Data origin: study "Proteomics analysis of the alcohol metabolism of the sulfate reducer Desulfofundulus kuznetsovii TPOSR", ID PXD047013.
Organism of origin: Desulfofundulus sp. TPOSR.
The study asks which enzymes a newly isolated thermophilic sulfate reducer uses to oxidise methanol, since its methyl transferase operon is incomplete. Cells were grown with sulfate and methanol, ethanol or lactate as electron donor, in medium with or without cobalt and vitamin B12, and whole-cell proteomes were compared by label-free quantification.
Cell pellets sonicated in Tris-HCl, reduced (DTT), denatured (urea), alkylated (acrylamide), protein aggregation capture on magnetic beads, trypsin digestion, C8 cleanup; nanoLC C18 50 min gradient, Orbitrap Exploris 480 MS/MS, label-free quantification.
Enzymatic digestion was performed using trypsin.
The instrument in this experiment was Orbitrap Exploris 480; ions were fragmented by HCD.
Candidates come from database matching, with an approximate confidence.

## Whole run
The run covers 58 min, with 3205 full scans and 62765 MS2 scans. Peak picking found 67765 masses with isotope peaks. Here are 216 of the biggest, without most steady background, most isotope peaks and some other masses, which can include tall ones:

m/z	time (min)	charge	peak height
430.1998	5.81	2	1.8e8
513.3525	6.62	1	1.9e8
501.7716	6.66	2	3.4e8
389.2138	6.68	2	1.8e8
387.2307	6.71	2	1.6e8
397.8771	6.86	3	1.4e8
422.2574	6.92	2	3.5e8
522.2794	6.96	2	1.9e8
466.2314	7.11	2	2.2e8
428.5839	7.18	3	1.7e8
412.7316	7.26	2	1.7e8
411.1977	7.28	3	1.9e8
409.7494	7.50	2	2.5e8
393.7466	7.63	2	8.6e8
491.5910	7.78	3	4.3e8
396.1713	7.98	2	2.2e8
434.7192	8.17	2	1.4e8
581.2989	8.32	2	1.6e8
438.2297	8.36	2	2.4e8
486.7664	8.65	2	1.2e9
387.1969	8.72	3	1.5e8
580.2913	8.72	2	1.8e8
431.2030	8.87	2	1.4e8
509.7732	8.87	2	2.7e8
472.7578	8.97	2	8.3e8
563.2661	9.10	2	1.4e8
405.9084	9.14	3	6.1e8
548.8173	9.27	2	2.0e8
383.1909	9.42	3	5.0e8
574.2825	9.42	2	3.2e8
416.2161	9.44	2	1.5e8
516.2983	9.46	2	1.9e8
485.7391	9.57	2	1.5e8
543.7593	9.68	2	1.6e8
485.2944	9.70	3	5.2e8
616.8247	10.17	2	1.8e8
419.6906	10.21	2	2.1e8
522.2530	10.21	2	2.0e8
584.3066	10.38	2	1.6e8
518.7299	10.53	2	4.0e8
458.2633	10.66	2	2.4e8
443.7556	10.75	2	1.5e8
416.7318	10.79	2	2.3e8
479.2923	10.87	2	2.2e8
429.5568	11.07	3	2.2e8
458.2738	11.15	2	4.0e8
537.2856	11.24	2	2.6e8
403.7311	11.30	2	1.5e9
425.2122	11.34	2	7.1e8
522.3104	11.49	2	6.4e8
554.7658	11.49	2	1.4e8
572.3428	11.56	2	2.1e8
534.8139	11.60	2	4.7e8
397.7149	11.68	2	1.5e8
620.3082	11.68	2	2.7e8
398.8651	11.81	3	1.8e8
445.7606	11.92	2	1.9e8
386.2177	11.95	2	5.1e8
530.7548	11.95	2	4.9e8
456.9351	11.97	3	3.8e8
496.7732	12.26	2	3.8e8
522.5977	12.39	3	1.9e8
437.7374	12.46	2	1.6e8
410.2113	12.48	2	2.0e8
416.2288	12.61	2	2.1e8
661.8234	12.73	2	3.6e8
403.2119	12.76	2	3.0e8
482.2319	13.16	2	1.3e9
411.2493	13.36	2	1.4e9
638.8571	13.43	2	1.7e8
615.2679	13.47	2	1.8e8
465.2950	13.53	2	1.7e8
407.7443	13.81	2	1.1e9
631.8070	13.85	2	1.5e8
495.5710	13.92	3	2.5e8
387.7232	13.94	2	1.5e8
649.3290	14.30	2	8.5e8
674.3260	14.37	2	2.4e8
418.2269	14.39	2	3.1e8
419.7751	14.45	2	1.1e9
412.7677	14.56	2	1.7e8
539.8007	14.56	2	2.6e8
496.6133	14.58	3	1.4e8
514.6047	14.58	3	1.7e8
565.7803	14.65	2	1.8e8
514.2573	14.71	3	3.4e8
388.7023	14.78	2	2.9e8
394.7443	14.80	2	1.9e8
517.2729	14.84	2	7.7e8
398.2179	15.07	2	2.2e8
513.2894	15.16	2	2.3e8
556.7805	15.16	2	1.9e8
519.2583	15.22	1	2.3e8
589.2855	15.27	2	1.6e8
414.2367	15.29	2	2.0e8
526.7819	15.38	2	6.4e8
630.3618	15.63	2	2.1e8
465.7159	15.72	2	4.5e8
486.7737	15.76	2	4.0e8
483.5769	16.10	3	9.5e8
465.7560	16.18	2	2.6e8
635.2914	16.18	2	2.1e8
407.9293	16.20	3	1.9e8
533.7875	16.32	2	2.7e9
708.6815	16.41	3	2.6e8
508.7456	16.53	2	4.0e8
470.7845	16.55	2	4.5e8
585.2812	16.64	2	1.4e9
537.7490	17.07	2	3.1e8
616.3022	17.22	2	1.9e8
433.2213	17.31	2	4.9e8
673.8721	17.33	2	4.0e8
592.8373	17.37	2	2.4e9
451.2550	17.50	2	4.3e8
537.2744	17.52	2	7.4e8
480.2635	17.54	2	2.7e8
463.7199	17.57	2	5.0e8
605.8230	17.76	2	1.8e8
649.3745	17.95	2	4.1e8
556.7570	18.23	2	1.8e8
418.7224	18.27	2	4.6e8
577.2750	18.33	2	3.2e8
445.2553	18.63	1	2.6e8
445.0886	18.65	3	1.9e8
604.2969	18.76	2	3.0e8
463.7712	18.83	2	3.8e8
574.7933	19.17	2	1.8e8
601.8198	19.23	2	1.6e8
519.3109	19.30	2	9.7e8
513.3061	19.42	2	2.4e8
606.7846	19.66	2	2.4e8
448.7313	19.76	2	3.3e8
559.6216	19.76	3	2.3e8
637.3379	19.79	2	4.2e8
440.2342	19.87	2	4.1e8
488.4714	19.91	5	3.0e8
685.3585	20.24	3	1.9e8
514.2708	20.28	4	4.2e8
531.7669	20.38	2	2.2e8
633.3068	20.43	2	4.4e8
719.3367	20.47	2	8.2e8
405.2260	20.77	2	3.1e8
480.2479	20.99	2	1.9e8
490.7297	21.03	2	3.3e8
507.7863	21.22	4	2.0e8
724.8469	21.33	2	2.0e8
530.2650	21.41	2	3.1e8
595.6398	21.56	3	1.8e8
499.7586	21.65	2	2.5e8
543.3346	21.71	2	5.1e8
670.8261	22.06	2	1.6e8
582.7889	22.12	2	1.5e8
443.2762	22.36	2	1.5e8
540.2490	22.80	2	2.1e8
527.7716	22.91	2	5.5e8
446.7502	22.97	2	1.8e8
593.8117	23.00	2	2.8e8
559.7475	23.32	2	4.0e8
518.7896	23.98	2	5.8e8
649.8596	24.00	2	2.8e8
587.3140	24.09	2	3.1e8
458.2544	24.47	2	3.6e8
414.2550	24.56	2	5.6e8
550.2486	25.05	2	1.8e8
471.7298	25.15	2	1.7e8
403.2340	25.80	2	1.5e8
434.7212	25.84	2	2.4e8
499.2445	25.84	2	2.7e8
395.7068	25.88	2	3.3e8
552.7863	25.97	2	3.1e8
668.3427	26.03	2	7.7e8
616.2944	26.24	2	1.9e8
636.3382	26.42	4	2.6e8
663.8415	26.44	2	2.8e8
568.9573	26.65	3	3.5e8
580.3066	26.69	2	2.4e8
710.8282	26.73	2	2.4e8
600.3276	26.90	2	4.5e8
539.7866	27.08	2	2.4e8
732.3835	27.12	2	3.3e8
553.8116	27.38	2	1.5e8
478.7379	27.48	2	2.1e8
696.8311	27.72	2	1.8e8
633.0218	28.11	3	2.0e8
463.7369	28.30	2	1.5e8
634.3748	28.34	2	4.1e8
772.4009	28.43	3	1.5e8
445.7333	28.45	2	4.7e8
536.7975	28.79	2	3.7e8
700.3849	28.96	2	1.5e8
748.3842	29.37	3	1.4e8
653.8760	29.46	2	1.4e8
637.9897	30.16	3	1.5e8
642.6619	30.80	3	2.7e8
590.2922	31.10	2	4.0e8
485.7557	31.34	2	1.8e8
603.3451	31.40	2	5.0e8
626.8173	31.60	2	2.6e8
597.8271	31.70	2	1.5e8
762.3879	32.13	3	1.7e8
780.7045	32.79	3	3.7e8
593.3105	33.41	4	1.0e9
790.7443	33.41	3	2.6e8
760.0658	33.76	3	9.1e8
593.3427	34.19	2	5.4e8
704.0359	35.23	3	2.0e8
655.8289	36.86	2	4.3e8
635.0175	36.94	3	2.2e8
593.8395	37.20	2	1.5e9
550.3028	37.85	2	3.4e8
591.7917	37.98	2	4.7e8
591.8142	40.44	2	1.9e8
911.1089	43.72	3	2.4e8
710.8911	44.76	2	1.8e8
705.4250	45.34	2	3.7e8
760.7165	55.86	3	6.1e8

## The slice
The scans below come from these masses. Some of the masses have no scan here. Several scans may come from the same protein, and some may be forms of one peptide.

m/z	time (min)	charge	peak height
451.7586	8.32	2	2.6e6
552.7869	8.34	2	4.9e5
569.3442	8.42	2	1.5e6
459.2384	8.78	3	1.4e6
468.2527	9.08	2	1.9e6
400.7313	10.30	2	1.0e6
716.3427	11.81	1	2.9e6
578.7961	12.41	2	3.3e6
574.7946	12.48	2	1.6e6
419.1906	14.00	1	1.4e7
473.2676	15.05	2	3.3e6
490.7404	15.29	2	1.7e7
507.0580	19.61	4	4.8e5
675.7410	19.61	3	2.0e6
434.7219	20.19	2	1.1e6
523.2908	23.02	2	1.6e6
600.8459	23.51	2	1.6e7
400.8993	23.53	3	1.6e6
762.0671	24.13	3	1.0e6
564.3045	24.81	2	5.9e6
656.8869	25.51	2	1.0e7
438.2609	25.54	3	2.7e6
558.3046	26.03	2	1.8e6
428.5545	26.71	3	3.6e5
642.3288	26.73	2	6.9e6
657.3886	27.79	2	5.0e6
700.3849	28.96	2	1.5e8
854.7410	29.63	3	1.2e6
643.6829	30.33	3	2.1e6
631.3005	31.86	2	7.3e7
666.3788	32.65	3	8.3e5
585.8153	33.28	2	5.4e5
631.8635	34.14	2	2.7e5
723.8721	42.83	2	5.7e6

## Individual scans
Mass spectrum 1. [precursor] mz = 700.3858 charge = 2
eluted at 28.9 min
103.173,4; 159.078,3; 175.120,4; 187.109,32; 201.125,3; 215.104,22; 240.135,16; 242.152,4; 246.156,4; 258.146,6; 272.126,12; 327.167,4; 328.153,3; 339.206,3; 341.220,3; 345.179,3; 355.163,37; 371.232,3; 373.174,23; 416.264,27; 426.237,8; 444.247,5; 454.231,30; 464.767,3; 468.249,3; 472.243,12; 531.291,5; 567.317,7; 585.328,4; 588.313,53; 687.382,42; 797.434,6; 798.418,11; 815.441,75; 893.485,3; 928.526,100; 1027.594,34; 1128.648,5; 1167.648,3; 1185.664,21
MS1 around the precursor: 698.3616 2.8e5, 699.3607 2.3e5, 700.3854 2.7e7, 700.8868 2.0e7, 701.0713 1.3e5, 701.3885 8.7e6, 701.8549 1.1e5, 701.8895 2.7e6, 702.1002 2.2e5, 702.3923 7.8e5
Candidates:
1. DVGTVIQVGDGIAR [99%]
Source protein: ATP synthase subunit alpha (atpA, A0A1M6HP06, Desulfofundulus thermosubterraneus)
Annotated peaks: 928.526 -> y9 | 815.441 -> y8 | 588.313 -> y6 | 687.382 -> y7 | 355.163 -> b4-18 | 1027.594 -> y10 | 187.109 -> a2 | 454.231 -> b5-18 | 416.264 -> y4 | 373.174 -> b4 | 215.104 -> b2 | 1185.664 -> y12 | 240.135 -> int(VGT-18) | 472.243 -> b5 | 272.126 -> b3 | 798.418 -> y8-17 | 567.317 -> b6-18 | 258.146 -> int(VGT) | 797.434 -> y8-18 | 1128.648 -> y11 | 531.291 -> y5 | 444.247 -> a5 | 175.120 -> y1 | 246.156 -> y2 | 585.328 -> b6 | 242.152 -> int(IQ) | 159.078 -> int(GT) | 345.179 -> a4 | 341.220 -> int(VIQ) | 371.232 -> int(GTVI) | 201.125 -> int(TV) | 1167.648 -> y12-18 | 464.767 -> y9^2+

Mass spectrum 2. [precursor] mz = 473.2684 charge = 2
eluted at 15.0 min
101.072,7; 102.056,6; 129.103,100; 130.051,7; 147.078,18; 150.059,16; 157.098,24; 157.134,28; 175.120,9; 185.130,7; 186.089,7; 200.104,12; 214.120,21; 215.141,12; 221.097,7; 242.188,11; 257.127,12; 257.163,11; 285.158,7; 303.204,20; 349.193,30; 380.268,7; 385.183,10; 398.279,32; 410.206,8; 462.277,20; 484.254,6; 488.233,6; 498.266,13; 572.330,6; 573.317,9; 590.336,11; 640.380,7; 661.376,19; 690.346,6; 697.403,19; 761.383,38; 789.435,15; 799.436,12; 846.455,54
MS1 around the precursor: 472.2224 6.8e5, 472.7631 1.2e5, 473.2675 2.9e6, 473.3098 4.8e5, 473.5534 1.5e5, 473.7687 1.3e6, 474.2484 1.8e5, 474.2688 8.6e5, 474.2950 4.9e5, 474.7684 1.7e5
Candidates:
1. VGGAAQIKAM [90%]
Source protein: ATP synthase subunit alpha (atpA, A0A1M6HP06, Desulfofundulus thermosubterraneus)
Annotated peaks: 129.103 -> a2 | 846.455 -> y9 | 349.193 -> y3 | 157.098 -> b2 | 214.120 -> b3 | 462.277 -> y4 | 661.376 -> y6 | 150.059 -> y1 | 789.435 -> y8 | 200.104 -> int(AQ) | 257.127 -> int(GGAA) | 257.163 -> a4 | 590.336 -> y5 | 242.188 -> int(IK) | 101.072 -> Imm-Q | 285.158 -> b4 | 221.097 -> y2 | 186.089 -> int(GGA) | 484.254 -> b6

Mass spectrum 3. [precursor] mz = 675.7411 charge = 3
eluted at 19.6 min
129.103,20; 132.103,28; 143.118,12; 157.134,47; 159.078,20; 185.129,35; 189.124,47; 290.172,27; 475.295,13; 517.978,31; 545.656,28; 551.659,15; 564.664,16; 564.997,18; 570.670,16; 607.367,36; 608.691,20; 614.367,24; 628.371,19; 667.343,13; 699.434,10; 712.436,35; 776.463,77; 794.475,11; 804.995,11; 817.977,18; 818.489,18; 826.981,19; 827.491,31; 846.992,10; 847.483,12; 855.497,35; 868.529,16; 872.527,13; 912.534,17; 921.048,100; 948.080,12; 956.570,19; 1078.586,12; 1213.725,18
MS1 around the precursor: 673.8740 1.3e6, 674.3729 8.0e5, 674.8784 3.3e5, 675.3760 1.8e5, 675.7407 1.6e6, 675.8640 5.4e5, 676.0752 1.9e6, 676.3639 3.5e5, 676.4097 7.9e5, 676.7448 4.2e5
Candidates:
1. IAPGVITRKPVHQPLQTGL [90%]
Source protein: ATP synthase subunit alpha (atpA, A0A1M6HP06, Desulfofundulus thermosubterraneus)
Annotated peaks: 921.048 -> y17^2+ | 157.134 -> a2 | 189.124 -> y2 | 185.129 -> b2 | 132.103 -> y1 | 290.172 -> y3 | 614.367 -> y17^3+ | 628.371 -> y6 | 956.570 -> y18^2+ | 912.534 -> y17-17^2+ | 868.529 -> b16^2+ | 872.527 -> y16^2+ | 794.475 -> y14^2+ | 699.434 -> b13^2+

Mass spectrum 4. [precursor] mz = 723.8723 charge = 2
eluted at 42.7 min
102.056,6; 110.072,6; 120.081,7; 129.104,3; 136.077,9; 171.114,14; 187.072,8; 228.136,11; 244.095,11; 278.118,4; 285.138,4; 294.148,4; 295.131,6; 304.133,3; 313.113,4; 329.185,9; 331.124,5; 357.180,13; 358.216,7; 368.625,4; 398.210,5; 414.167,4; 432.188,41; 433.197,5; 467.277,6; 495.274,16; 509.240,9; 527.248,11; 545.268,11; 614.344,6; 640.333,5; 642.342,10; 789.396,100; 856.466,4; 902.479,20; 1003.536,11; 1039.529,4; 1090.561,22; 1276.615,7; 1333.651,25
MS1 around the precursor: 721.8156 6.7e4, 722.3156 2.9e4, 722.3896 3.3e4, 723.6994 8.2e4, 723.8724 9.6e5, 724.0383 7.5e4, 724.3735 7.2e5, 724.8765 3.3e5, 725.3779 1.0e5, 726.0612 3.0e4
Candidates:
1. IGGESTLPFLHFE [99%]
Source protein: CO-methylating acetyl-CoA synthase corrinoid iron-sulfur protein small subunit /acetyl-CoA decarbonylase/synthase delta subunit (SAMN02745219_00977, A0A1M6DMW6, Desulfofundulus thermosubterraneus)
Annotated peaks: 789.396 -> y6 | 432.188 -> y3 | 1333.651 -> y12 | 1090.561 -> y9 | 902.479 -> b9 | 495.274 -> int(PFLH) | 171.114 -> b2 | 357.180 -> b4 | 244.095 -> int(GGE) | 228.136 -> b3 | 527.248 -> b6-18 | 545.268 -> y4 | 1003.536 -> y8 | 642.342 -> int(PFLHF) | 329.185 -> a4 | 187.072 -> int(GE) | 120.081 -> Imm-F | 358.216 -> int(LPF) | 1276.615 -> y11 | 110.072 -> Imm-H | 295.131 -> y2 | 102.056 -> Imm-E | 640.333 -> b7-18 | 331.124 -> int(GGES) | 285.138 -> int(HF)

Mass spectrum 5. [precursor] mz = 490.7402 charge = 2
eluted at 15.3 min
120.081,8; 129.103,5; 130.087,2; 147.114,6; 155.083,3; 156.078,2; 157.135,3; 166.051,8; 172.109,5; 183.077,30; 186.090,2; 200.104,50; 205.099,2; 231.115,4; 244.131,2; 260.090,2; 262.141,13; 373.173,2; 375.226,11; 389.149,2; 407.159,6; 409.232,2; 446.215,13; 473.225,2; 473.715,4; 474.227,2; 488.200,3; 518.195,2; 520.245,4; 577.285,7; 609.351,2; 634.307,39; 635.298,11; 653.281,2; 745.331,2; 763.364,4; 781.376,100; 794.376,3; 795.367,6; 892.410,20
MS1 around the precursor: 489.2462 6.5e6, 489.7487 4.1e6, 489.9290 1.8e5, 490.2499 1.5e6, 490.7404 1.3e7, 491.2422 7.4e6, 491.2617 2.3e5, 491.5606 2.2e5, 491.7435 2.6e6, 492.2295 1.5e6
Candidates:
1. AQFGSDLDK [99%]
Source protein: ATP synthase subunit alpha (atpA, A0A1M6HP06, Desulfofundulus thermosubterraneus)
Annotated peaks: 781.376 -> y7 | 200.104 -> b2 | 634.307 -> y6 | 183.077 -> b2-17 | 892.410 -> y8-17 | 446.215 -> y8-18^2+ | 262.141 -> y2 | 375.226 -> y3 | 120.081 -> Imm-F | 577.285 -> y5 | 407.159 -> int(FGSD) | 147.114 -> y1 | 172.109 -> a2 | 129.103 -> y1-18 | 763.364 -> y7-18 | 260.090 -> int(GSD) | 373.173 -> int(GSDL) | 473.225 -> y4-17 | 205.099 -> int(FG) | 244.131 -> y2-18 | 130.087 -> y1-17

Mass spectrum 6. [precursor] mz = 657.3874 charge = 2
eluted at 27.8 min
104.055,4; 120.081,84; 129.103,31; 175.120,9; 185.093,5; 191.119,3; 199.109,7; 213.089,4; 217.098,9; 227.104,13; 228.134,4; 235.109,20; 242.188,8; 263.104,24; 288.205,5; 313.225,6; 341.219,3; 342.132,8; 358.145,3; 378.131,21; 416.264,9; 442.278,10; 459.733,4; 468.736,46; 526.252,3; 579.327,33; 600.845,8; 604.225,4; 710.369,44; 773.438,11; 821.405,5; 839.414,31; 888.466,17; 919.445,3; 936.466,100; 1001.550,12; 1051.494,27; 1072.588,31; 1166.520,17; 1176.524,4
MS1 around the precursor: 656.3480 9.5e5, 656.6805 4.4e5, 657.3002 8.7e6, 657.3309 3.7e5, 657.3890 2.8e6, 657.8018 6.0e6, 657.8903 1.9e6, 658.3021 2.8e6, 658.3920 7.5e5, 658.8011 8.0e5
Candidates:
1. LKAIDSMIPIGR [99%]
Source protein: ATP synthase subunit alpha (atpA, A0A1M6HP06, Desulfofundulus thermosubterraneus)
Annotated peaks: 1072.588 -> y10 | 888.466 -> y8 | 1001.550 -> y9 | 773.438 -> y7 | 442.278 -> y4 | 175.120 -> y1 | 600.845 -> y11^2+ | 242.188 -> b2 | 313.225 -> b3 | 104.055 -> Imm-M

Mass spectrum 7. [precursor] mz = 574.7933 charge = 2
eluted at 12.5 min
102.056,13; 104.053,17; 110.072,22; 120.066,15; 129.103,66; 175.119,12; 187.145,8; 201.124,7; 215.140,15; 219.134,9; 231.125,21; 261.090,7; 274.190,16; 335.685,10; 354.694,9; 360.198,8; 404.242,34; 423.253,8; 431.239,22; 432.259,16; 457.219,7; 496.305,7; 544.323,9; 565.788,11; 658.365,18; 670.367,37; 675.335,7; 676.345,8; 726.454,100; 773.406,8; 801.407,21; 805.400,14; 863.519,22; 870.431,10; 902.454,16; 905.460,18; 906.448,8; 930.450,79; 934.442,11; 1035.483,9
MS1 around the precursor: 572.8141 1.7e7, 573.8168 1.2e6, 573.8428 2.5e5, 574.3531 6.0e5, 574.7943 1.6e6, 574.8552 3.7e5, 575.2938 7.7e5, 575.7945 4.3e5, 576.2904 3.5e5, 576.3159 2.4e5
Candidates:
1. ITEM[Oxidation]NLAANR [99%]
Source protein: CO-methylating acetyl-CoA synthase corrinoid iron-sulfur protein small subunit /acetyl-CoA decarbonylase/synthase delta subunit (SAMN02745219_00977, A0A1M6DMW6, Desulfofundulus thermosubterraneus)
Annotated peaks: 431.239 -> y4 | 658.365 -> y6 | 104.053 -> Imm-M | 215.140 -> b2 | 805.400 -> y7 | 102.056 -> Imm-E | 175.119 -> y1 | 934.442 -> y8 | 565.788 -> precursor-18^2+ | 1035.483 -> y9 | 544.323 -> y5 | 360.198 -> y3 | 187.145 -> a2

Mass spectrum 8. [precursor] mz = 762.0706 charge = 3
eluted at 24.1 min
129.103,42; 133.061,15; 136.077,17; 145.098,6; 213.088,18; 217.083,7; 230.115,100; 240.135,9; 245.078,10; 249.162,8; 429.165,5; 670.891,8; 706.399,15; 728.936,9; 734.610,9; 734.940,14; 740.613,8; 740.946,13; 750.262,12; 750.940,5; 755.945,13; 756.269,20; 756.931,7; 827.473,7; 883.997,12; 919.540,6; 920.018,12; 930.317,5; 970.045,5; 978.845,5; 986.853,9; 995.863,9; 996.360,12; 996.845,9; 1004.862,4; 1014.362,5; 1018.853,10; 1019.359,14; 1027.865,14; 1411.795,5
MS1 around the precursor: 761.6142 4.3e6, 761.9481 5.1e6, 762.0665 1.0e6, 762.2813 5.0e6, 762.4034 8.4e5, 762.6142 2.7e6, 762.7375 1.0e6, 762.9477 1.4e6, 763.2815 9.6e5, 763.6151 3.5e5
Candidates:
1. DETTANQIAAGEVVERPASVVK [60%]
2. other [40%]
Source protein: DNA mismatch repair protein MutL (mutL, A0A1M6BMI6, Desulfofundulus thermosubterraneus), if the peptide is right
Annotated peaks: 129.103 -> y1-18 | 706.399 -> y14^2+ | 883.997 -> y17^2+ | 245.078 -> b2 | 670.891 -> y13^2+ | 217.083 -> a2 | 429.165 -> b4-18 | 970.045 -> y19^2+ | 1411.795 -> y14

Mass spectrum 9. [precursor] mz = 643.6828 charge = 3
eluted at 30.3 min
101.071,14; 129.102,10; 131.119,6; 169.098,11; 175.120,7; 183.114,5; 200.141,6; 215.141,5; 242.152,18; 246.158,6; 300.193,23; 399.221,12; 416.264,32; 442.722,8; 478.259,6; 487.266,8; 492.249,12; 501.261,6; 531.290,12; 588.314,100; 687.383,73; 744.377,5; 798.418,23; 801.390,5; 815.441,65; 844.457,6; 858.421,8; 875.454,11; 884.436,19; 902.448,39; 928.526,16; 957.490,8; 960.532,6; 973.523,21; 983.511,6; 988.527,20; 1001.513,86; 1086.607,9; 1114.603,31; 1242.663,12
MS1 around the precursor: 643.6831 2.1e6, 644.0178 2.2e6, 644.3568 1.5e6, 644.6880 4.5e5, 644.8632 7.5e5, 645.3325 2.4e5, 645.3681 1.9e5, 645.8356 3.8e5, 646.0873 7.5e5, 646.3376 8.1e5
Relative to scan 1, the neutral mass is about 529.27 Da heavier. The peaks in common include scan 1's y1, y2, y4, y5, y6, y7, y8 and y9. Shifted by that mass: scan 1's b2 to 744.377 (b6 here), b3 to 801.390 (b7 here), b4 to 902.448 (b8 here), b5 to 1001.513 (b9 here), b6 to 1114.603 (b10 here).
Candidates:
1. IEMRDVGTVIQVGDGIAR [99%]
Source protein: ATP synthase subunit alpha (atpA, A0A1M6HP06, Desulfofundulus thermosubterraneus)
Annotated peaks: 588.314 -> y6 | 1001.513 -> b9 | 687.383 -> y7 | 815.441 -> y8 | 902.448 -> b8 | 416.264 -> y4 | 1114.603 -> b10 | 798.418 -> y8-17 | 973.523 -> a9 | 884.436 -> b8-18 | 242.152 -> int(IQ) | 928.526 -> y9 | 101.071 -> Imm-Q | 492.249 -> b9-18^2+ | 531.290 -> y5 | 399.221 -> y8-18^2+ | 1242.663 -> b11 | 1086.607 -> a10 | 442.722 -> b8-18^2+ | 175.120 -> y1 | 983.511 -> b9-18 | 501.261 -> b9^2+ | 246.158 -> y2 | 744.377 -> b6 | 215.141 -> a2 | 801.390 -> b7

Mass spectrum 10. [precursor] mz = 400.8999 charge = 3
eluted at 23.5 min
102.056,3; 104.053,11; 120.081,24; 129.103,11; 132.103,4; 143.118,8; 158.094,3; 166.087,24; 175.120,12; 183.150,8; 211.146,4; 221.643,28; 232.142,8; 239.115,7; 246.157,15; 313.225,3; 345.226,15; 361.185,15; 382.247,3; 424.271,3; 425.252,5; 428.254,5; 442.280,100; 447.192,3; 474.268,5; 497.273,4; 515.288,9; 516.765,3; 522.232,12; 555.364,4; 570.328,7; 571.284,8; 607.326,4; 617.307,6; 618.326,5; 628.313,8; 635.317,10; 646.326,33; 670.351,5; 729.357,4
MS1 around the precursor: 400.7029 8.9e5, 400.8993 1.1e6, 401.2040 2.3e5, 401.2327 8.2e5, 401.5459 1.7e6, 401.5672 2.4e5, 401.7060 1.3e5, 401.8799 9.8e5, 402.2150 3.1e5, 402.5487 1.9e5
Candidates:
1. KAIDSMIPIGR [99%]
Source protein: ATP synthase subunit alpha (atpA, A0A1M6HP06, Desulfofundulus thermosubterraneus)
Annotated peaks: 442.280 -> y4 | 646.326 -> b6 | 221.643 -> y4^2+ | 345.226 -> y3 | 175.120 -> y1 | 104.053 -> Imm-M | 515.288 -> b5 | 232.142 -> y2 | 628.313 -> b6-18 | 183.150 -> int(IP-28) | 428.254 -> b4 | 425.252 -> y4-17 | 211.146 -> int(IP) | 497.273 -> b5-18 | 555.364 -> y5 | 424.271 -> y4-18 | 158.094 -> y1-17 | 447.192 -> int(IDSM) | 313.225 -> b3

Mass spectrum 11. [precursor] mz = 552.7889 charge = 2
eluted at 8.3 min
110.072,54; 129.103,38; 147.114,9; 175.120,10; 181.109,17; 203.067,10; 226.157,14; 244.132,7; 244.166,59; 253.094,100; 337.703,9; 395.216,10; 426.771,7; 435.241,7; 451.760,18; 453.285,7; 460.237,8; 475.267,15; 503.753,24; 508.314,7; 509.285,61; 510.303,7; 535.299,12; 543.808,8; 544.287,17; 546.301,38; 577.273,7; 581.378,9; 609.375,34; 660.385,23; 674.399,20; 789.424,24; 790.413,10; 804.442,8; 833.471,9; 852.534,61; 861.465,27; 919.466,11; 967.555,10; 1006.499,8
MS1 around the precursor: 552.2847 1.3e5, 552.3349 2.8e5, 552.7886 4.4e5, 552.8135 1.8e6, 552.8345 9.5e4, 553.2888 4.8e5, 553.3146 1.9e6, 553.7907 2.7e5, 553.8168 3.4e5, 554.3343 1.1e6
Candidates:
1. SDLDKATQAR [99%]
Source protein: ATP synthase subunit alpha (atpA, A0A1M6HP06, Desulfofundulus thermosubterraneus)
Annotated peaks: 546.301 -> y5 | 789.424 -> y7 | 674.399 -> y6 | 451.760 -> y8^2+ | 475.267 -> y4 | 175.120 -> y1 | 203.067 -> b2 | 395.216 -> y7^2+ | 337.703 -> y6^2+

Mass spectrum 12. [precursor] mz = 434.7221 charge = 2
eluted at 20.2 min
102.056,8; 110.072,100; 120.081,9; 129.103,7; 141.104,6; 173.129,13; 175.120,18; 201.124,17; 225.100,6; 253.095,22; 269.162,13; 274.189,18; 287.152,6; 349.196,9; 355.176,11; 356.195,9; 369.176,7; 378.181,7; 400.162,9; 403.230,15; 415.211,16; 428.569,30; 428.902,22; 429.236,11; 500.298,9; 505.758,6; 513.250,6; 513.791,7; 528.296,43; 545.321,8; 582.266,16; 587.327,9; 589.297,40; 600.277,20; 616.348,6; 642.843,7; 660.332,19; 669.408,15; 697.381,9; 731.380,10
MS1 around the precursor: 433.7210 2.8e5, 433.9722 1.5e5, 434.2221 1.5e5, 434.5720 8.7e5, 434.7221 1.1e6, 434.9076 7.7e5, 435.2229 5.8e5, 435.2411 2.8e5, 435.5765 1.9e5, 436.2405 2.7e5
Candidates:
1. HDFISHL [98%]
Source protein: histidine kinase (SAMN02745219_00273, A0A1M6B1D6, Desulfofundulus thermosubterraneus)
Annotated peaks: 110.072 -> Imm-H | 253.095 -> b2 | 600.277 -> b5 | 582.266 -> b5-18 | 269.162 -> y2 | 731.380 -> y6 | 356.195 -> y3 | 400.162 -> b3 | 120.081 -> Imm-F | 369.176 -> b6^2+ | 616.348 -> y5 | 225.100 -> a2 | 513.250 -> b4

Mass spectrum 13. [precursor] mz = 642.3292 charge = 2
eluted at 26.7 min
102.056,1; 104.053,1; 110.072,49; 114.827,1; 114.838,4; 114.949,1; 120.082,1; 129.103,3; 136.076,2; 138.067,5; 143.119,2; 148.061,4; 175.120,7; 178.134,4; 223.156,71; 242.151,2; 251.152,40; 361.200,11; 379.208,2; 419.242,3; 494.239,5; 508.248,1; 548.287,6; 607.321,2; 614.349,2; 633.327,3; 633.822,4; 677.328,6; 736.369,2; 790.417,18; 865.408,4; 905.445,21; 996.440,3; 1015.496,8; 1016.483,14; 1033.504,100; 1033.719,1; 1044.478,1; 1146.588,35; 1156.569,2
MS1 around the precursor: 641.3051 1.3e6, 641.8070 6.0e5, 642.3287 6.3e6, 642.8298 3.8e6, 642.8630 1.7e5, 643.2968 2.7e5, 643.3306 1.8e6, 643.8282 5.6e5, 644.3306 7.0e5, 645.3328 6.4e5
Candidates:
1. HIQDLEEMIR [99%]
Source protein: histidine kinase (SAMN02745219_00273, A0A1M6B1D6, Desulfofundulus thermosubterraneus)
Annotated peaks: 1033.504 -> y8 | 223.156 -> a2 | 110.072 -> Imm-H | 251.152 -> b2 | 1146.588 -> y9 | 905.445 -> y7 | 790.417 -> y6 | 1016.483 -> y8-17 | 361.200 -> b3-18 | 1015.496 -> y8-18 | 175.120 -> y1 | 548.287 -> y4 | 677.328 -> y5 | 494.239 -> b4 | 633.822 -> precursor-17^2+ | 865.408 -> b7 | 996.440 -> b8 | 419.242 -> y3 | 633.327 -> precursor-18^2+ | 736.369 -> b6 | 242.151 -> int(IQ) | 607.321 -> b5 | 379.208 -> b3 | 102.056 -> Imm-E | 104.053 -> Imm-M | 508.248 -> y8-18^2+

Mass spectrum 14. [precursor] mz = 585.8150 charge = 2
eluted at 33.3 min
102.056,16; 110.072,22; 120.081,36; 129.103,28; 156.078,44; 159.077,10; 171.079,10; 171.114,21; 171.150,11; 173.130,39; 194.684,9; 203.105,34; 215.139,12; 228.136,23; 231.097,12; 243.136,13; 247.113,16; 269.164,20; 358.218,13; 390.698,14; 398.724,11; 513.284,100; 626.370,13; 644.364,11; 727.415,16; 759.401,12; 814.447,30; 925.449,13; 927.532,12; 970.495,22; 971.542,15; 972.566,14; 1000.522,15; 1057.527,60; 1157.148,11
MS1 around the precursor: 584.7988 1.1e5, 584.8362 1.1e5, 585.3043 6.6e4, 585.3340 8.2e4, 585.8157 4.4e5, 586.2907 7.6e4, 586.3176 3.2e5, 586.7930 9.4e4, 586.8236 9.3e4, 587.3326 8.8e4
Relative to scan 4, the neutral mass is about 276.11 Da lighter. The peaks in common include that scan's b2 and b3. Shifted by that mass: that scan's y3 to 156.078 (y1 here), y6 to 513.284 (y4 here), y8 to 727.415 (y6 here), y9 to 814.447 (y7 here), y11 to 1000.522 (y9 here).
Candidates:
1. IGGESTLPFLH [99%]
Source protein: CO-methylating acetyl-CoA synthase corrinoid iron-sulfur protein small subunit /acetyl-CoA decarbonylase/synthase delta subunit (SAMN02745219_00977, A0A1M6DMW6, Desulfofundulus thermosubterraneus)
Annotated peaks: 513.284 -> y4 | 1057.527 -> y10 | 156.078 -> y1 | 120.081 -> Imm-F | 814.447 -> y7 | 228.136 -> b3 | 110.072 -> Imm-H | 171.114 -> b2 | 269.164 -> y2 | 102.056 -> Imm-E | 727.415 -> y6 | 1000.522 -> y9 | 626.370 -> y5 | 358.218 -> int(LPF) | 215.139 -> int(TL) | 398.724 -> y7-18^2+

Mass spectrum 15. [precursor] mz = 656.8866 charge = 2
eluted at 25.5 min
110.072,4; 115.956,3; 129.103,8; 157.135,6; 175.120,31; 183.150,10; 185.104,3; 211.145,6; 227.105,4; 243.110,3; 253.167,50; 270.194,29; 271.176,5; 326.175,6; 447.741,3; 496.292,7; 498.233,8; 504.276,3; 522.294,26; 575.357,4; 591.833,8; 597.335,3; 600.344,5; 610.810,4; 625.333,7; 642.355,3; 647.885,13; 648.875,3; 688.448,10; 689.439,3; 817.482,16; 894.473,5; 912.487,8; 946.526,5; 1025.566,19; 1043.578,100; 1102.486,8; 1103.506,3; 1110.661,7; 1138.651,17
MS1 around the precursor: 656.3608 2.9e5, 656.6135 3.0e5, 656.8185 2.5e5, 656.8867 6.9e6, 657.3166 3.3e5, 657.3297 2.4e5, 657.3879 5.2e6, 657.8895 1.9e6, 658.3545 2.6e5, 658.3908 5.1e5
Candidates:
1. LRPEEISSIIR [99%]
Source protein: a variant or close relative of ATP synthase subunit alpha (atpA, A0A1M6HP06, Desulfofundulus thermosubterraneus)
Annotated peaks: 1043.578 -> y9 | 253.167 -> b2-17 | 175.120 -> y1 | 270.194 -> b2 | 522.294 -> y9^2+ | 1025.566 -> b9 | 1138.651 -> b10 | 817.482 -> y7 | 647.885 -> precursor-18^2+ | 912.487 -> b8 | 591.833 -> y10-17^2+ | 625.333 -> b5 | 1110.661 -> a10 | 496.292 -> b4 | 894.473 -> b8-18 | 600.344 -> y10^2+ | 946.526 -> y8 | 271.176 -> y2-17 | 227.105 -> int(PE) | 575.357 -> y5 | 447.741 -> b8-18^2+ | 597.335 -> a5

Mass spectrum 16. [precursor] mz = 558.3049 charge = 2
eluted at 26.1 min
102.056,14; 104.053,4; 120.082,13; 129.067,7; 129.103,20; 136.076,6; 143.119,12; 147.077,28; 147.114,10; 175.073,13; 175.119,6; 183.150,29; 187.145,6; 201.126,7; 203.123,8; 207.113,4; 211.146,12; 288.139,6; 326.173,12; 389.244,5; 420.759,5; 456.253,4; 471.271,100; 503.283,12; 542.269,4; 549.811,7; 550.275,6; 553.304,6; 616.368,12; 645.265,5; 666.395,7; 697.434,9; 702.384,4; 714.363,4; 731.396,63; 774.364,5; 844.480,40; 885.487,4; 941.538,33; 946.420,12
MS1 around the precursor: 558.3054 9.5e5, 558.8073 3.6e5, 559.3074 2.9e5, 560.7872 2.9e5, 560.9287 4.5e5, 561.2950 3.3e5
Candidates:
1. SSPLDINLEK [99%]
Source protein: CO-methylating acetyl-CoA synthase corrinoid iron-sulfur protein small subunit /acetyl-CoA decarbonylase/synthase delta subunit (SAMN02745219_00977, A0A1M6DMW6, Desulfofundulus thermosubterraneus)
Annotated peaks: 471.271 -> y8^2+ | 731.396 -> y6 | 844.480 -> y7 | 941.538 -> y8 | 183.150 -> int(PL-28) | 147.077 -> a2 | 129.103 -> y1-18 | 102.056 -> Imm-E | 175.073 -> b2 | 211.146 -> int(PL) | 326.173 -> int(PLD) | 503.283 -> y4 | 616.368 -> y5 | 147.114 -> y1 | 553.304 -> int(PLDIN) | 389.244 -> y3 | 714.363 -> y6-17

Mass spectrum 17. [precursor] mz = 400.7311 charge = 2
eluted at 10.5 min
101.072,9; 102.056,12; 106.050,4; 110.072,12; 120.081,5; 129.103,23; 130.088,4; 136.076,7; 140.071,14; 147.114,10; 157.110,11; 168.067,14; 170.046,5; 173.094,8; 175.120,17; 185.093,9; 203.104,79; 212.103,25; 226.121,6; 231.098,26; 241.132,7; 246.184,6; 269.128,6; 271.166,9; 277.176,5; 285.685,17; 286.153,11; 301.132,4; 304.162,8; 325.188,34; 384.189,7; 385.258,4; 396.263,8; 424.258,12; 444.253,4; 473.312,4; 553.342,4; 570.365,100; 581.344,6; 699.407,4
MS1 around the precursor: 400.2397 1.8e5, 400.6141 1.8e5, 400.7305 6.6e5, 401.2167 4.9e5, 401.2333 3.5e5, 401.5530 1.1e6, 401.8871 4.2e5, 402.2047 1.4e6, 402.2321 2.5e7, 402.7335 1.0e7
Candidates:
1. TEPNIVK [99%]
Source protein: CO-methylating acetyl-CoA synthase corrinoid iron-sulfur protein small subunit /acetyl-CoA decarbonylase/synthase delta subunit (SAMN02745219_00977, A0A1M6DMW6, Desulfofundulus thermosubterraneus)
Annotated peaks: 570.365 -> y5 | 203.104 -> a2 | 325.188 -> int(PNI) | 231.098 -> b2 | 212.103 -> int(PN) | 129.103 -> y1-18 | 285.685 -> y5^2+ | 424.258 -> int(PNIV) | 102.056 -> Imm-E | 147.114 -> y1 | 246.184 -> y2 | 277.176 -> y5-17^2+ | 473.312 -> y4 | 553.342 -> y5-17 | 699.407 -> y6 | 130.088 -> y1-17

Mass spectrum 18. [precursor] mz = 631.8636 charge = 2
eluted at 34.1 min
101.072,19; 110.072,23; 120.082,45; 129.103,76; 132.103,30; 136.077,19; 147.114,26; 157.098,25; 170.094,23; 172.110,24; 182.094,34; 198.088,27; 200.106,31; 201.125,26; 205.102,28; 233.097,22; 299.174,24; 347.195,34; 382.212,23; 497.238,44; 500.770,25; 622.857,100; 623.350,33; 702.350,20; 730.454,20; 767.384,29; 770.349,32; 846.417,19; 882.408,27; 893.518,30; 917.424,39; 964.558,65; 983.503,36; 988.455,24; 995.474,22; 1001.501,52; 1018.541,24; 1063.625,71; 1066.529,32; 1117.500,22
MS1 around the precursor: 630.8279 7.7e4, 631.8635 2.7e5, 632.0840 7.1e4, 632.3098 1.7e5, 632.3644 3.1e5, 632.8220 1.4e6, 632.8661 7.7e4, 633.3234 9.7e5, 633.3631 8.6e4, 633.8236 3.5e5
Candidates:
1. QAVAYRELSLL [99%]
Source protein: ATP synthase subunit alpha (atpA, A0A1M6HP06, Desulfofundulus thermosubterraneus)
Annotated peaks: 622.857 -> precursor-18^2+ | 1063.625 -> y9 | 964.558 -> y8 | 182.094 -> b2-18 | 623.350 -> precursor-17^2+ | 200.106 -> b2 | 893.518 -> y7 | 132.103 -> y1 | 201.125 -> int(LS) | 500.770 -> b9-18^2+ | 172.110 -> a2 | 1018.541 -> b9 | 299.174 -> b3 | 730.454 -> y6 | 136.077 -> Imm-Y | 101.072 -> a1

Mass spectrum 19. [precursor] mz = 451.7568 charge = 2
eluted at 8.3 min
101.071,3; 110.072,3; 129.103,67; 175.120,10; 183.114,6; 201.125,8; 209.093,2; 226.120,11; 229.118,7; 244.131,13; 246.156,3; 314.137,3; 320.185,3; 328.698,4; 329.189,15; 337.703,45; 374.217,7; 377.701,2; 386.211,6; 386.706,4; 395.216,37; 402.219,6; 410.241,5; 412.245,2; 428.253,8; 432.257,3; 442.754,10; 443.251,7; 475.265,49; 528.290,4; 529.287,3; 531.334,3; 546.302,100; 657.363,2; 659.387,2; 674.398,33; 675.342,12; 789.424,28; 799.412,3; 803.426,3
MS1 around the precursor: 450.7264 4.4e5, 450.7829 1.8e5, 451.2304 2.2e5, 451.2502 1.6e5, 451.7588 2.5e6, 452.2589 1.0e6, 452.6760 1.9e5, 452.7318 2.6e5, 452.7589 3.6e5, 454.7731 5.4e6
Compared with scan 11, this peptide measures about 202.06 Da lighter. The two peak together, so the shorter may have broken off the longer in the ion source. Recurring here: that scan's y1, y4, y5, y6, y6^2+, y7 and y7^2+.
Candidates:
1. LDKATQAR [99%]
Source protein: ATP synthase subunit alpha (atpA, A0A1M6HP06, Desulfofundulus thermosubterraneus)
Annotated peaks: 546.302 -> y5 | 475.265 -> y4 | 337.703 -> y6^2+ | 395.216 -> y7^2+ | 674.398 -> y6 | 789.424 -> y7 | 329.189 -> y6-17^2+ | 244.131 -> int(DK) | 175.120 -> y1 | 442.754 -> precursor-18^2+ | 201.125 -> a2 | 428.253 -> b4 | 374.217 -> y3 | 229.118 -> b2 | 386.211 -> y7-18^2+ | 410.241 -> b4-18 | 528.290 -> y5-18 | 328.698 -> y6-18^2+ | 386.706 -> y7-17^2+ | 101.071 -> Imm-Q | 246.156 -> y2 | 657.363 -> b6

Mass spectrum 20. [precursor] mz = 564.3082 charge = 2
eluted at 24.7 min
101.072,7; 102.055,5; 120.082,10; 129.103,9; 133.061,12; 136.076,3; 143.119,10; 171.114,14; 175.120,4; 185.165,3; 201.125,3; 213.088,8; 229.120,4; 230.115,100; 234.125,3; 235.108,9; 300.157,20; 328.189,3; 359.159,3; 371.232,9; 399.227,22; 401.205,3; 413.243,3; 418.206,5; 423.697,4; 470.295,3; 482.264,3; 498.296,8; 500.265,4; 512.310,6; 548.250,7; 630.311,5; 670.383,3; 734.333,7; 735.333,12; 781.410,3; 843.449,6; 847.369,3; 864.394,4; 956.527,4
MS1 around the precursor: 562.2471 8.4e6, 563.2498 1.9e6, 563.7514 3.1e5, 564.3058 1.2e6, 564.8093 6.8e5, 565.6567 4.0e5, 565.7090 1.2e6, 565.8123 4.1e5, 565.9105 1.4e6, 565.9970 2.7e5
Candidates:
1. VAEVVLGTEPN [90%]
Source protein: CO-methylating acetyl-CoA synthase corrinoid iron-sulfur protein small subunit /acetyl-CoA decarbonylase/synthase delta subunit (SAMN02745219_00977, A0A1M6DMW6, Desulfofundulus thermosubterraneus)
Annotated peaks: 230.115 -> y2 | 399.227 -> b4 | 300.157 -> b3 | 171.114 -> b2 | 133.061 -> y1 | 143.119 -> a2 | 371.232 -> a4 | 498.296 -> b5 | 213.088 -> y2-17 | 102.055 -> Imm-E | 630.311 -> y6 | 229.120 -> int(EV) | 201.125 -> int(EV-28) | 328.189 -> int(EVV) | 359.159 -> y3 | 401.205 -> int(LGTE)

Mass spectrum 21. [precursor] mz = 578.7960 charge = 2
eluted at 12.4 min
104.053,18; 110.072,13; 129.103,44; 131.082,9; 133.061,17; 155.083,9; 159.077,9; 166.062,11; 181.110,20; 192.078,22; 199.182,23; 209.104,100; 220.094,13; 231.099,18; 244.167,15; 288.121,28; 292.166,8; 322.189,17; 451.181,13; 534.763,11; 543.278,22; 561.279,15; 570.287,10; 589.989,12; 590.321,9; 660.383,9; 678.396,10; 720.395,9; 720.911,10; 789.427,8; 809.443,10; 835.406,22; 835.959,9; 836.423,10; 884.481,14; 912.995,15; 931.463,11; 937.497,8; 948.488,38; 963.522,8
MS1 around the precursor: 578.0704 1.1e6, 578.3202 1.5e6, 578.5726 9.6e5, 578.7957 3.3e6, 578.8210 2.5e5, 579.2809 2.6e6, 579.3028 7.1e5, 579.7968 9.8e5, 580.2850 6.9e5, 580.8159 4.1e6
Candidates:
1. AHIDKLMQSN [99%]
Source protein: CO-methylating acetyl-CoA synthase corrinoid iron-sulfur protein small subunit /acetyl-CoA decarbonylase/synthase delta subunit (SAMN02745219_00977, A0A1M6DMW6, Desulfofundulus thermosubterraneus)
Annotated peaks: 209.104 -> b2 | 948.488 -> y8 | 543.278 -> y9^2+ | 835.406 -> y7 | 181.110 -> a2 | 104.053 -> Imm-M | 133.061 -> y1 | 322.189 -> b3 | 220.094 -> y2 | 110.072 -> Imm-H | 931.463 -> y8-17 | 534.763 -> y9-17^2+ | 809.443 -> b7 | 570.287 -> precursor-17^2+ | 678.396 -> b6 | 660.383 -> b6-18 | 937.497 -> b8

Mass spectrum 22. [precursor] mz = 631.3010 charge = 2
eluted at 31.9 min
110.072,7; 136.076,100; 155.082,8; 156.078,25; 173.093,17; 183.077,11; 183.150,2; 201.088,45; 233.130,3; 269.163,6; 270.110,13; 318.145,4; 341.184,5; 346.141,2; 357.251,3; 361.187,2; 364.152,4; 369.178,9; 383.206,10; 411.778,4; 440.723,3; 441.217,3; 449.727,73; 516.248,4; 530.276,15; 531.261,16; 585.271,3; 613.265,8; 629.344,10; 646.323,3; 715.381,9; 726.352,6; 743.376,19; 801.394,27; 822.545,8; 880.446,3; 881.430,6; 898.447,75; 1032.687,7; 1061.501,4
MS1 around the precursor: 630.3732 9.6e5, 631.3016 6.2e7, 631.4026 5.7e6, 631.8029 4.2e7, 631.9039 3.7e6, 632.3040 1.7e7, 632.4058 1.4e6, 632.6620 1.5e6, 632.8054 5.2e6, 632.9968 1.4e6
Candidates:
1. EAYPGDVFNLH [99%]
Source protein: ATP synthase subunit alpha (atpA, A0A1M6HP06, Desulfofundulus thermosubterraneus)
Annotated peaks: 136.076 -> Imm-Y | 898.447 -> y8 | 449.727 -> y8^2+ | 201.088 -> b2 | 801.394 -> y7 | 156.078 -> y1 | 173.093 -> a2 | 531.261 -> y9^2+ | 530.276 -> y4 | 270.110 -> int(PGD) | 183.077 -> b2-18 | 629.344 -> y5 | 383.206 -> y3 | 369.178 -> int(PGDV) | 155.082 -> int(PG) | 110.072 -> Imm-H | 269.163 -> y2 | 516.248 -> int(PGDVF) | 318.145 -> int(YPG) | 364.152 -> b3 | 440.723 -> y8-18^2+ | 441.217 -> y8-17^2+ | 361.187 -> int(VFN) | 346.141 -> b3-18

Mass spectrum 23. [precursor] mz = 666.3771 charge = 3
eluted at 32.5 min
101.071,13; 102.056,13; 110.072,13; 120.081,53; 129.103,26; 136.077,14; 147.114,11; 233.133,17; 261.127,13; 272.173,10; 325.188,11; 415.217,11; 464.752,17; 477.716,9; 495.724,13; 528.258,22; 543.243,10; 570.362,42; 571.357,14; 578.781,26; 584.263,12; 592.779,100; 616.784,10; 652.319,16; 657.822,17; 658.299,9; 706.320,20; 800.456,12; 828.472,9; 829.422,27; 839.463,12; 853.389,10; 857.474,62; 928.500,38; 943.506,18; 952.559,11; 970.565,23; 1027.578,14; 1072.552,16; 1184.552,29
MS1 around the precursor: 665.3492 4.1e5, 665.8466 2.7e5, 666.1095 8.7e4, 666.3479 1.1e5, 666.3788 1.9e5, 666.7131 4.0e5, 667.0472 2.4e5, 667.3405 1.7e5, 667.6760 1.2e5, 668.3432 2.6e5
Candidates:
1. WTNKVAEVVLGTEPNIVK [90%]
Source protein: CO-methylating acetyl-CoA synthase corrinoid iron-sulfur protein small subunit /acetyl-CoA decarbonylase/synthase delta subunit (SAMN02745219_00977, A0A1M6DMW6, Desulfofundulus thermosubterraneus)
Annotated peaks: 857.474 -> y8 | 570.362 -> y5 | 928.500 -> b8 | 829.422 -> b7 | 129.103 -> y1-18 | 970.565 -> y9 | 464.752 -> b8^2+ | 1027.578 -> b9 | 102.056 -> Imm-E | 839.463 -> y8-18 | 800.456 -> y7 | 952.559 -> y9-18 | 147.114 -> y1 | 325.188 -> int(PNI) | 415.217 -> b7^2+

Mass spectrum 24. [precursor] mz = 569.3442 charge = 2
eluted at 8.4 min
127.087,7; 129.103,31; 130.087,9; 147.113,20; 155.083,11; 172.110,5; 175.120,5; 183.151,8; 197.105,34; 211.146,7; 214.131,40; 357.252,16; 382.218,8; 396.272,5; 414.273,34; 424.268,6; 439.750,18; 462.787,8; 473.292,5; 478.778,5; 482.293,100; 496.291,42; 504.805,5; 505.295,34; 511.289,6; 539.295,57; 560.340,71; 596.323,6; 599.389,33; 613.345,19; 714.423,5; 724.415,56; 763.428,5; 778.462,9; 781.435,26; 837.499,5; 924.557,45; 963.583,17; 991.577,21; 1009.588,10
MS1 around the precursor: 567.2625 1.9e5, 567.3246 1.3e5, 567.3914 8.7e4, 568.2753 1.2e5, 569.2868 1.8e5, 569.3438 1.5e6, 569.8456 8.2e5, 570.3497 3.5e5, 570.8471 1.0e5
Candidates:
1. GRPLDGKGPIK [99%]
Source protein: ATP synthase subunit alpha (atpA, A0A1M6HP06, Desulfofundulus thermosubterraneus)
Annotated peaks: 560.340 -> precursor-18^2+ | 539.295 -> b5 | 724.415 -> b7 | 924.557 -> y9 | 496.291 -> b10^2+ | 214.131 -> b2 | 414.273 -> y4 | 197.105 -> b2-17 | 599.389 -> y6 | 129.103 -> y1-18 | 781.435 -> b8 | 991.577 -> b10 | 147.113 -> y1 | 439.750 -> b9^2+ | 963.583 -> a10 | 357.252 -> y3 | 155.083 -> int(GP) | 130.087 -> y1-17 | 382.218 -> b8-18^2+ | 183.151 -> int(PL-28) | 462.787 -> y9^2+ | 127.087 -> int(GP-28) | 211.146 -> int(PL) | 596.323 -> b6 | 424.268 -> b4 | 511.289 -> int(PLDGK) | 763.428 -> b8-18 | 714.423 -> y7 | 396.272 -> a4

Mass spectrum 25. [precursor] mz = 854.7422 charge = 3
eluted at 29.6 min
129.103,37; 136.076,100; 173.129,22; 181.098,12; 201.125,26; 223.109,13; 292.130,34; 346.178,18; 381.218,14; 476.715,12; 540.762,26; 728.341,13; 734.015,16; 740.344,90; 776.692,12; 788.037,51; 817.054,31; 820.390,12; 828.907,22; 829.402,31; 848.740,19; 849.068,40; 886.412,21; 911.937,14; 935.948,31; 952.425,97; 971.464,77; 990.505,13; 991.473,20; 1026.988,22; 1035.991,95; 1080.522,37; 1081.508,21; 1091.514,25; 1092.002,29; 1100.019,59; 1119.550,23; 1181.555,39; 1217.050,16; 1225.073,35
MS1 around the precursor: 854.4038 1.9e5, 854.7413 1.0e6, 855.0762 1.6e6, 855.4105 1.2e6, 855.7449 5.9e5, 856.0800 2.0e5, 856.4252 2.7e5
Candidates: no confident match

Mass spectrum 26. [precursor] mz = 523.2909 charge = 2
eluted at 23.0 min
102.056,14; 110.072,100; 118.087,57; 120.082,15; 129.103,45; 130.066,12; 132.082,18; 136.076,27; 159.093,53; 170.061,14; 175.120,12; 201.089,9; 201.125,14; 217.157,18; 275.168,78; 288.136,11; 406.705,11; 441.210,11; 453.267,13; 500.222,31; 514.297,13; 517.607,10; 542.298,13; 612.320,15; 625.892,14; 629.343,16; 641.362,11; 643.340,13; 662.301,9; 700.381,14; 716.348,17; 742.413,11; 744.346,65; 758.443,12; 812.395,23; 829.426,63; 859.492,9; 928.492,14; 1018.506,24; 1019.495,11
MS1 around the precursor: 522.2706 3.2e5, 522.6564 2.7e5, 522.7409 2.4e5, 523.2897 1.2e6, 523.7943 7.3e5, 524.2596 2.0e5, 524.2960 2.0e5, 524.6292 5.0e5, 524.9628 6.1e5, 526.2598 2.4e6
Candidates:
1. WTNKVAEVV [99%]
Source protein: CO-methylating acetyl-CoA synthase corrinoid iron-sulfur protein small subunit /acetyl-CoA decarbonylase/synthase delta subunit (SAMN02745219_00977, A0A1M6DMW6, Desulfofundulus thermosubterraneus)
Annotated peaks: 829.426 -> b7 | 118.087 -> y1 | 159.093 -> Imm-W | 812.395 -> b7-17 | 217.157 -> y2 | 629.343 -> b5 | 612.320 -> b5-17 | 928.492 -> b8 | 700.381 -> b6 | 102.056 -> Imm-E | 758.443 -> y7 | 406.705 -> b7-17^2+ | 288.136 -> b2 | 859.492 -> y8

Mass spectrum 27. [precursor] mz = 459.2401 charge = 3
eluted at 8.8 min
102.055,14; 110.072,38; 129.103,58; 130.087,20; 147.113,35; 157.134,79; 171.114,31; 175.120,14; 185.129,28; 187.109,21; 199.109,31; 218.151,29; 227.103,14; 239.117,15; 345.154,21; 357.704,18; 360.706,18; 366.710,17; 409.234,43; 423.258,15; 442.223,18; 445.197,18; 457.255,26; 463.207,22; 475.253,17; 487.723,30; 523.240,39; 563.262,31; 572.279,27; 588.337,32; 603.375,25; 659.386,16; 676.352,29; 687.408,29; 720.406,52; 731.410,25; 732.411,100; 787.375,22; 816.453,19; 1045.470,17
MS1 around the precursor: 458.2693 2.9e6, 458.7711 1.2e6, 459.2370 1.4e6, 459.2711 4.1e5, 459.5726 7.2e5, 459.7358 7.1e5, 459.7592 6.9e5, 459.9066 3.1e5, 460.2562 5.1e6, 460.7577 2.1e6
Candidates:
1. HTSHPEVGEAIAK [99%]
Source protein: ATP synthase subunit alpha (atpA, A0A1M6HP06, Desulfofundulus thermosubterraneus)
Annotated peaks: 129.103 -> y1-18 | 523.240 -> b10^2+ | 110.072 -> Imm-H | 147.113 -> y1 | 588.337 -> y6 | 487.723 -> b9^2+ | 218.151 -> y2 | 687.408 -> y7 | 457.255 -> y9^2+ | 463.207 -> b4 | 345.154 -> b6^2+ | 130.087 -> y1-17 | 816.453 -> y8 | 445.197 -> b4-18 | 1045.470 -> b10 | 239.117 -> b2 | 102.055 -> Imm-E

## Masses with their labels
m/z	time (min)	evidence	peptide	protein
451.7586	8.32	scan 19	LDKATQAR	atpA
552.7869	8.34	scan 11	SDLDKATQAR	atpA
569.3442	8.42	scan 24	GRPLDGKGPIK	atpA
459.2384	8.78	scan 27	HTSHPEVGEAIAK	atpA
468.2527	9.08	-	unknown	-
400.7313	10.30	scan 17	TEPNIVK	CO-methylating acetyl-CoA synthase corrinoid iron-sulfur protein small subunit /acetyl-CoA decarbonylase/synthase delta subunit (A0A1M6DMW6)
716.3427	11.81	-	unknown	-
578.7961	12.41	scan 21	AHIDKLMQSN	CO-methylating acetyl-CoA synthase corrinoid iron-sulfur protein small subunit /acetyl-CoA decarbonylase/synthase delta subunit (A0A1M6DMW6)
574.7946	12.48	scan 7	ITEM[Oxidation]NLAANR	CO-methylating acetyl-CoA synthase corrinoid iron-sulfur protein small subunit /acetyl-CoA decarbonylase/synthase delta subunit (A0A1M6DMW6)
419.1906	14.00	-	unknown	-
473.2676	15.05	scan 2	VGGAAQIKAM	atpA
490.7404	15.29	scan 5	AQFGSDLDK	atpA
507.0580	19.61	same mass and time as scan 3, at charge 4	IAPGVITRKPVHQPLQTGL	atpA
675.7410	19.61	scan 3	IAPGVITRKPVHQPLQTGL	atpA
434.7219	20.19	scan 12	HDFISHL	histidine kinase (A0A1M6B1D6)
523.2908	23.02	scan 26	WTNKVAEVV	CO-methylating acetyl-CoA synthase corrinoid iron-sulfur protein small subunit /acetyl-CoA decarbonylase/synthase delta subunit (A0A1M6DMW6)
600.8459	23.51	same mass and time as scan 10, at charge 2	KAIDSMIPIGR	atpA
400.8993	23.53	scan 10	KAIDSMIPIGR	atpA
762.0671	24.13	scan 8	DETTANQIAAGEVVERPASVVK (uncertain)	mutL, if the peptide is right
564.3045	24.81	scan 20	VAEVVLGTEPN	CO-methylating acetyl-CoA synthase corrinoid iron-sulfur protein small subunit /acetyl-CoA decarbonylase/synthase delta subunit (A0A1M6DMW6)
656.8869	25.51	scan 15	LRPEEISSIIR	a variant or close relative of atpA
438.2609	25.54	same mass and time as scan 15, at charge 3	LRPEEISSIIR	a variant or close relative of atpA
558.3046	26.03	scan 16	SSPLDINLEK	CO-methylating acetyl-CoA synthase corrinoid iron-sulfur protein small subunit /acetyl-CoA decarbonylase/synthase delta subunit (A0A1M6DMW6)
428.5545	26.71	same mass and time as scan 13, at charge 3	HIQDLEEMIR	histidine kinase (A0A1M6B1D6)
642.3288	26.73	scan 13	HIQDLEEMIR	histidine kinase (A0A1M6B1D6)
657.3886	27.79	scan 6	LKAIDSMIPIGR	atpA
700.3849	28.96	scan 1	DVGTVIQVGDGIAR	atpA
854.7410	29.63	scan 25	unknown	-
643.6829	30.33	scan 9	IEMRDVGTVIQVGDGIAR	atpA
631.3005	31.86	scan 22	EAYPGDVFNLH	atpA
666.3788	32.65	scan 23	WTNKVAEVVLGTEPNIVK	CO-methylating acetyl-CoA synthase corrinoid iron-sulfur protein small subunit /acetyl-CoA decarbonylase/synthase delta subunit (A0A1M6DMW6)
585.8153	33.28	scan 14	IGGESTLPFLH	CO-methylating acetyl-CoA synthase corrinoid iron-sulfur protein small subunit /acetyl-CoA decarbonylase/synthase delta subunit (A0A1M6DMW6)
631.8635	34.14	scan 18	QAVAYRELSLL	atpA
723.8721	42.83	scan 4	IGGESTLPFLHFE	CO-methylating acetyl-CoA synthase corrinoid iron-sulfur protein small subunit /acetyl-CoA decarbonylase/synthase delta subunit (A0A1M6DMW6)

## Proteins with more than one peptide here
- Scans 1, 2, 3, 5, 6, 9, 10, 11, 15, 18, 19, 22, 24 and 27: 14 peptides of ATP synthase subunit alpha (atpA, A0A1M6HP06, Desulfofundulus thermosubterraneus) or of its close relatives.
- Scans 4, 7, 14, 16, 17, 20, 21, 23 and 26: 9 peptides of CO-methylating acetyl-CoA synthase corrinoid iron-sulfur protein small subunit /acetyl-CoA decarbonylase/synthase delta subunit (SAMN02745219_00977, A0A1M6DMW6, Desulfofundulus thermosubterraneus). These scans cover residues 10-40, 179-188, 194-203 and 305-314 of its 316 residues.
- Scans 12 and 13: 2 peptides of histidine kinase (SAMN02745219_00273, A0A1M6B1D6, Desulfofundulus thermosubterraneus). These scans cover residues 78-87 and 94-100 of its 281 residues.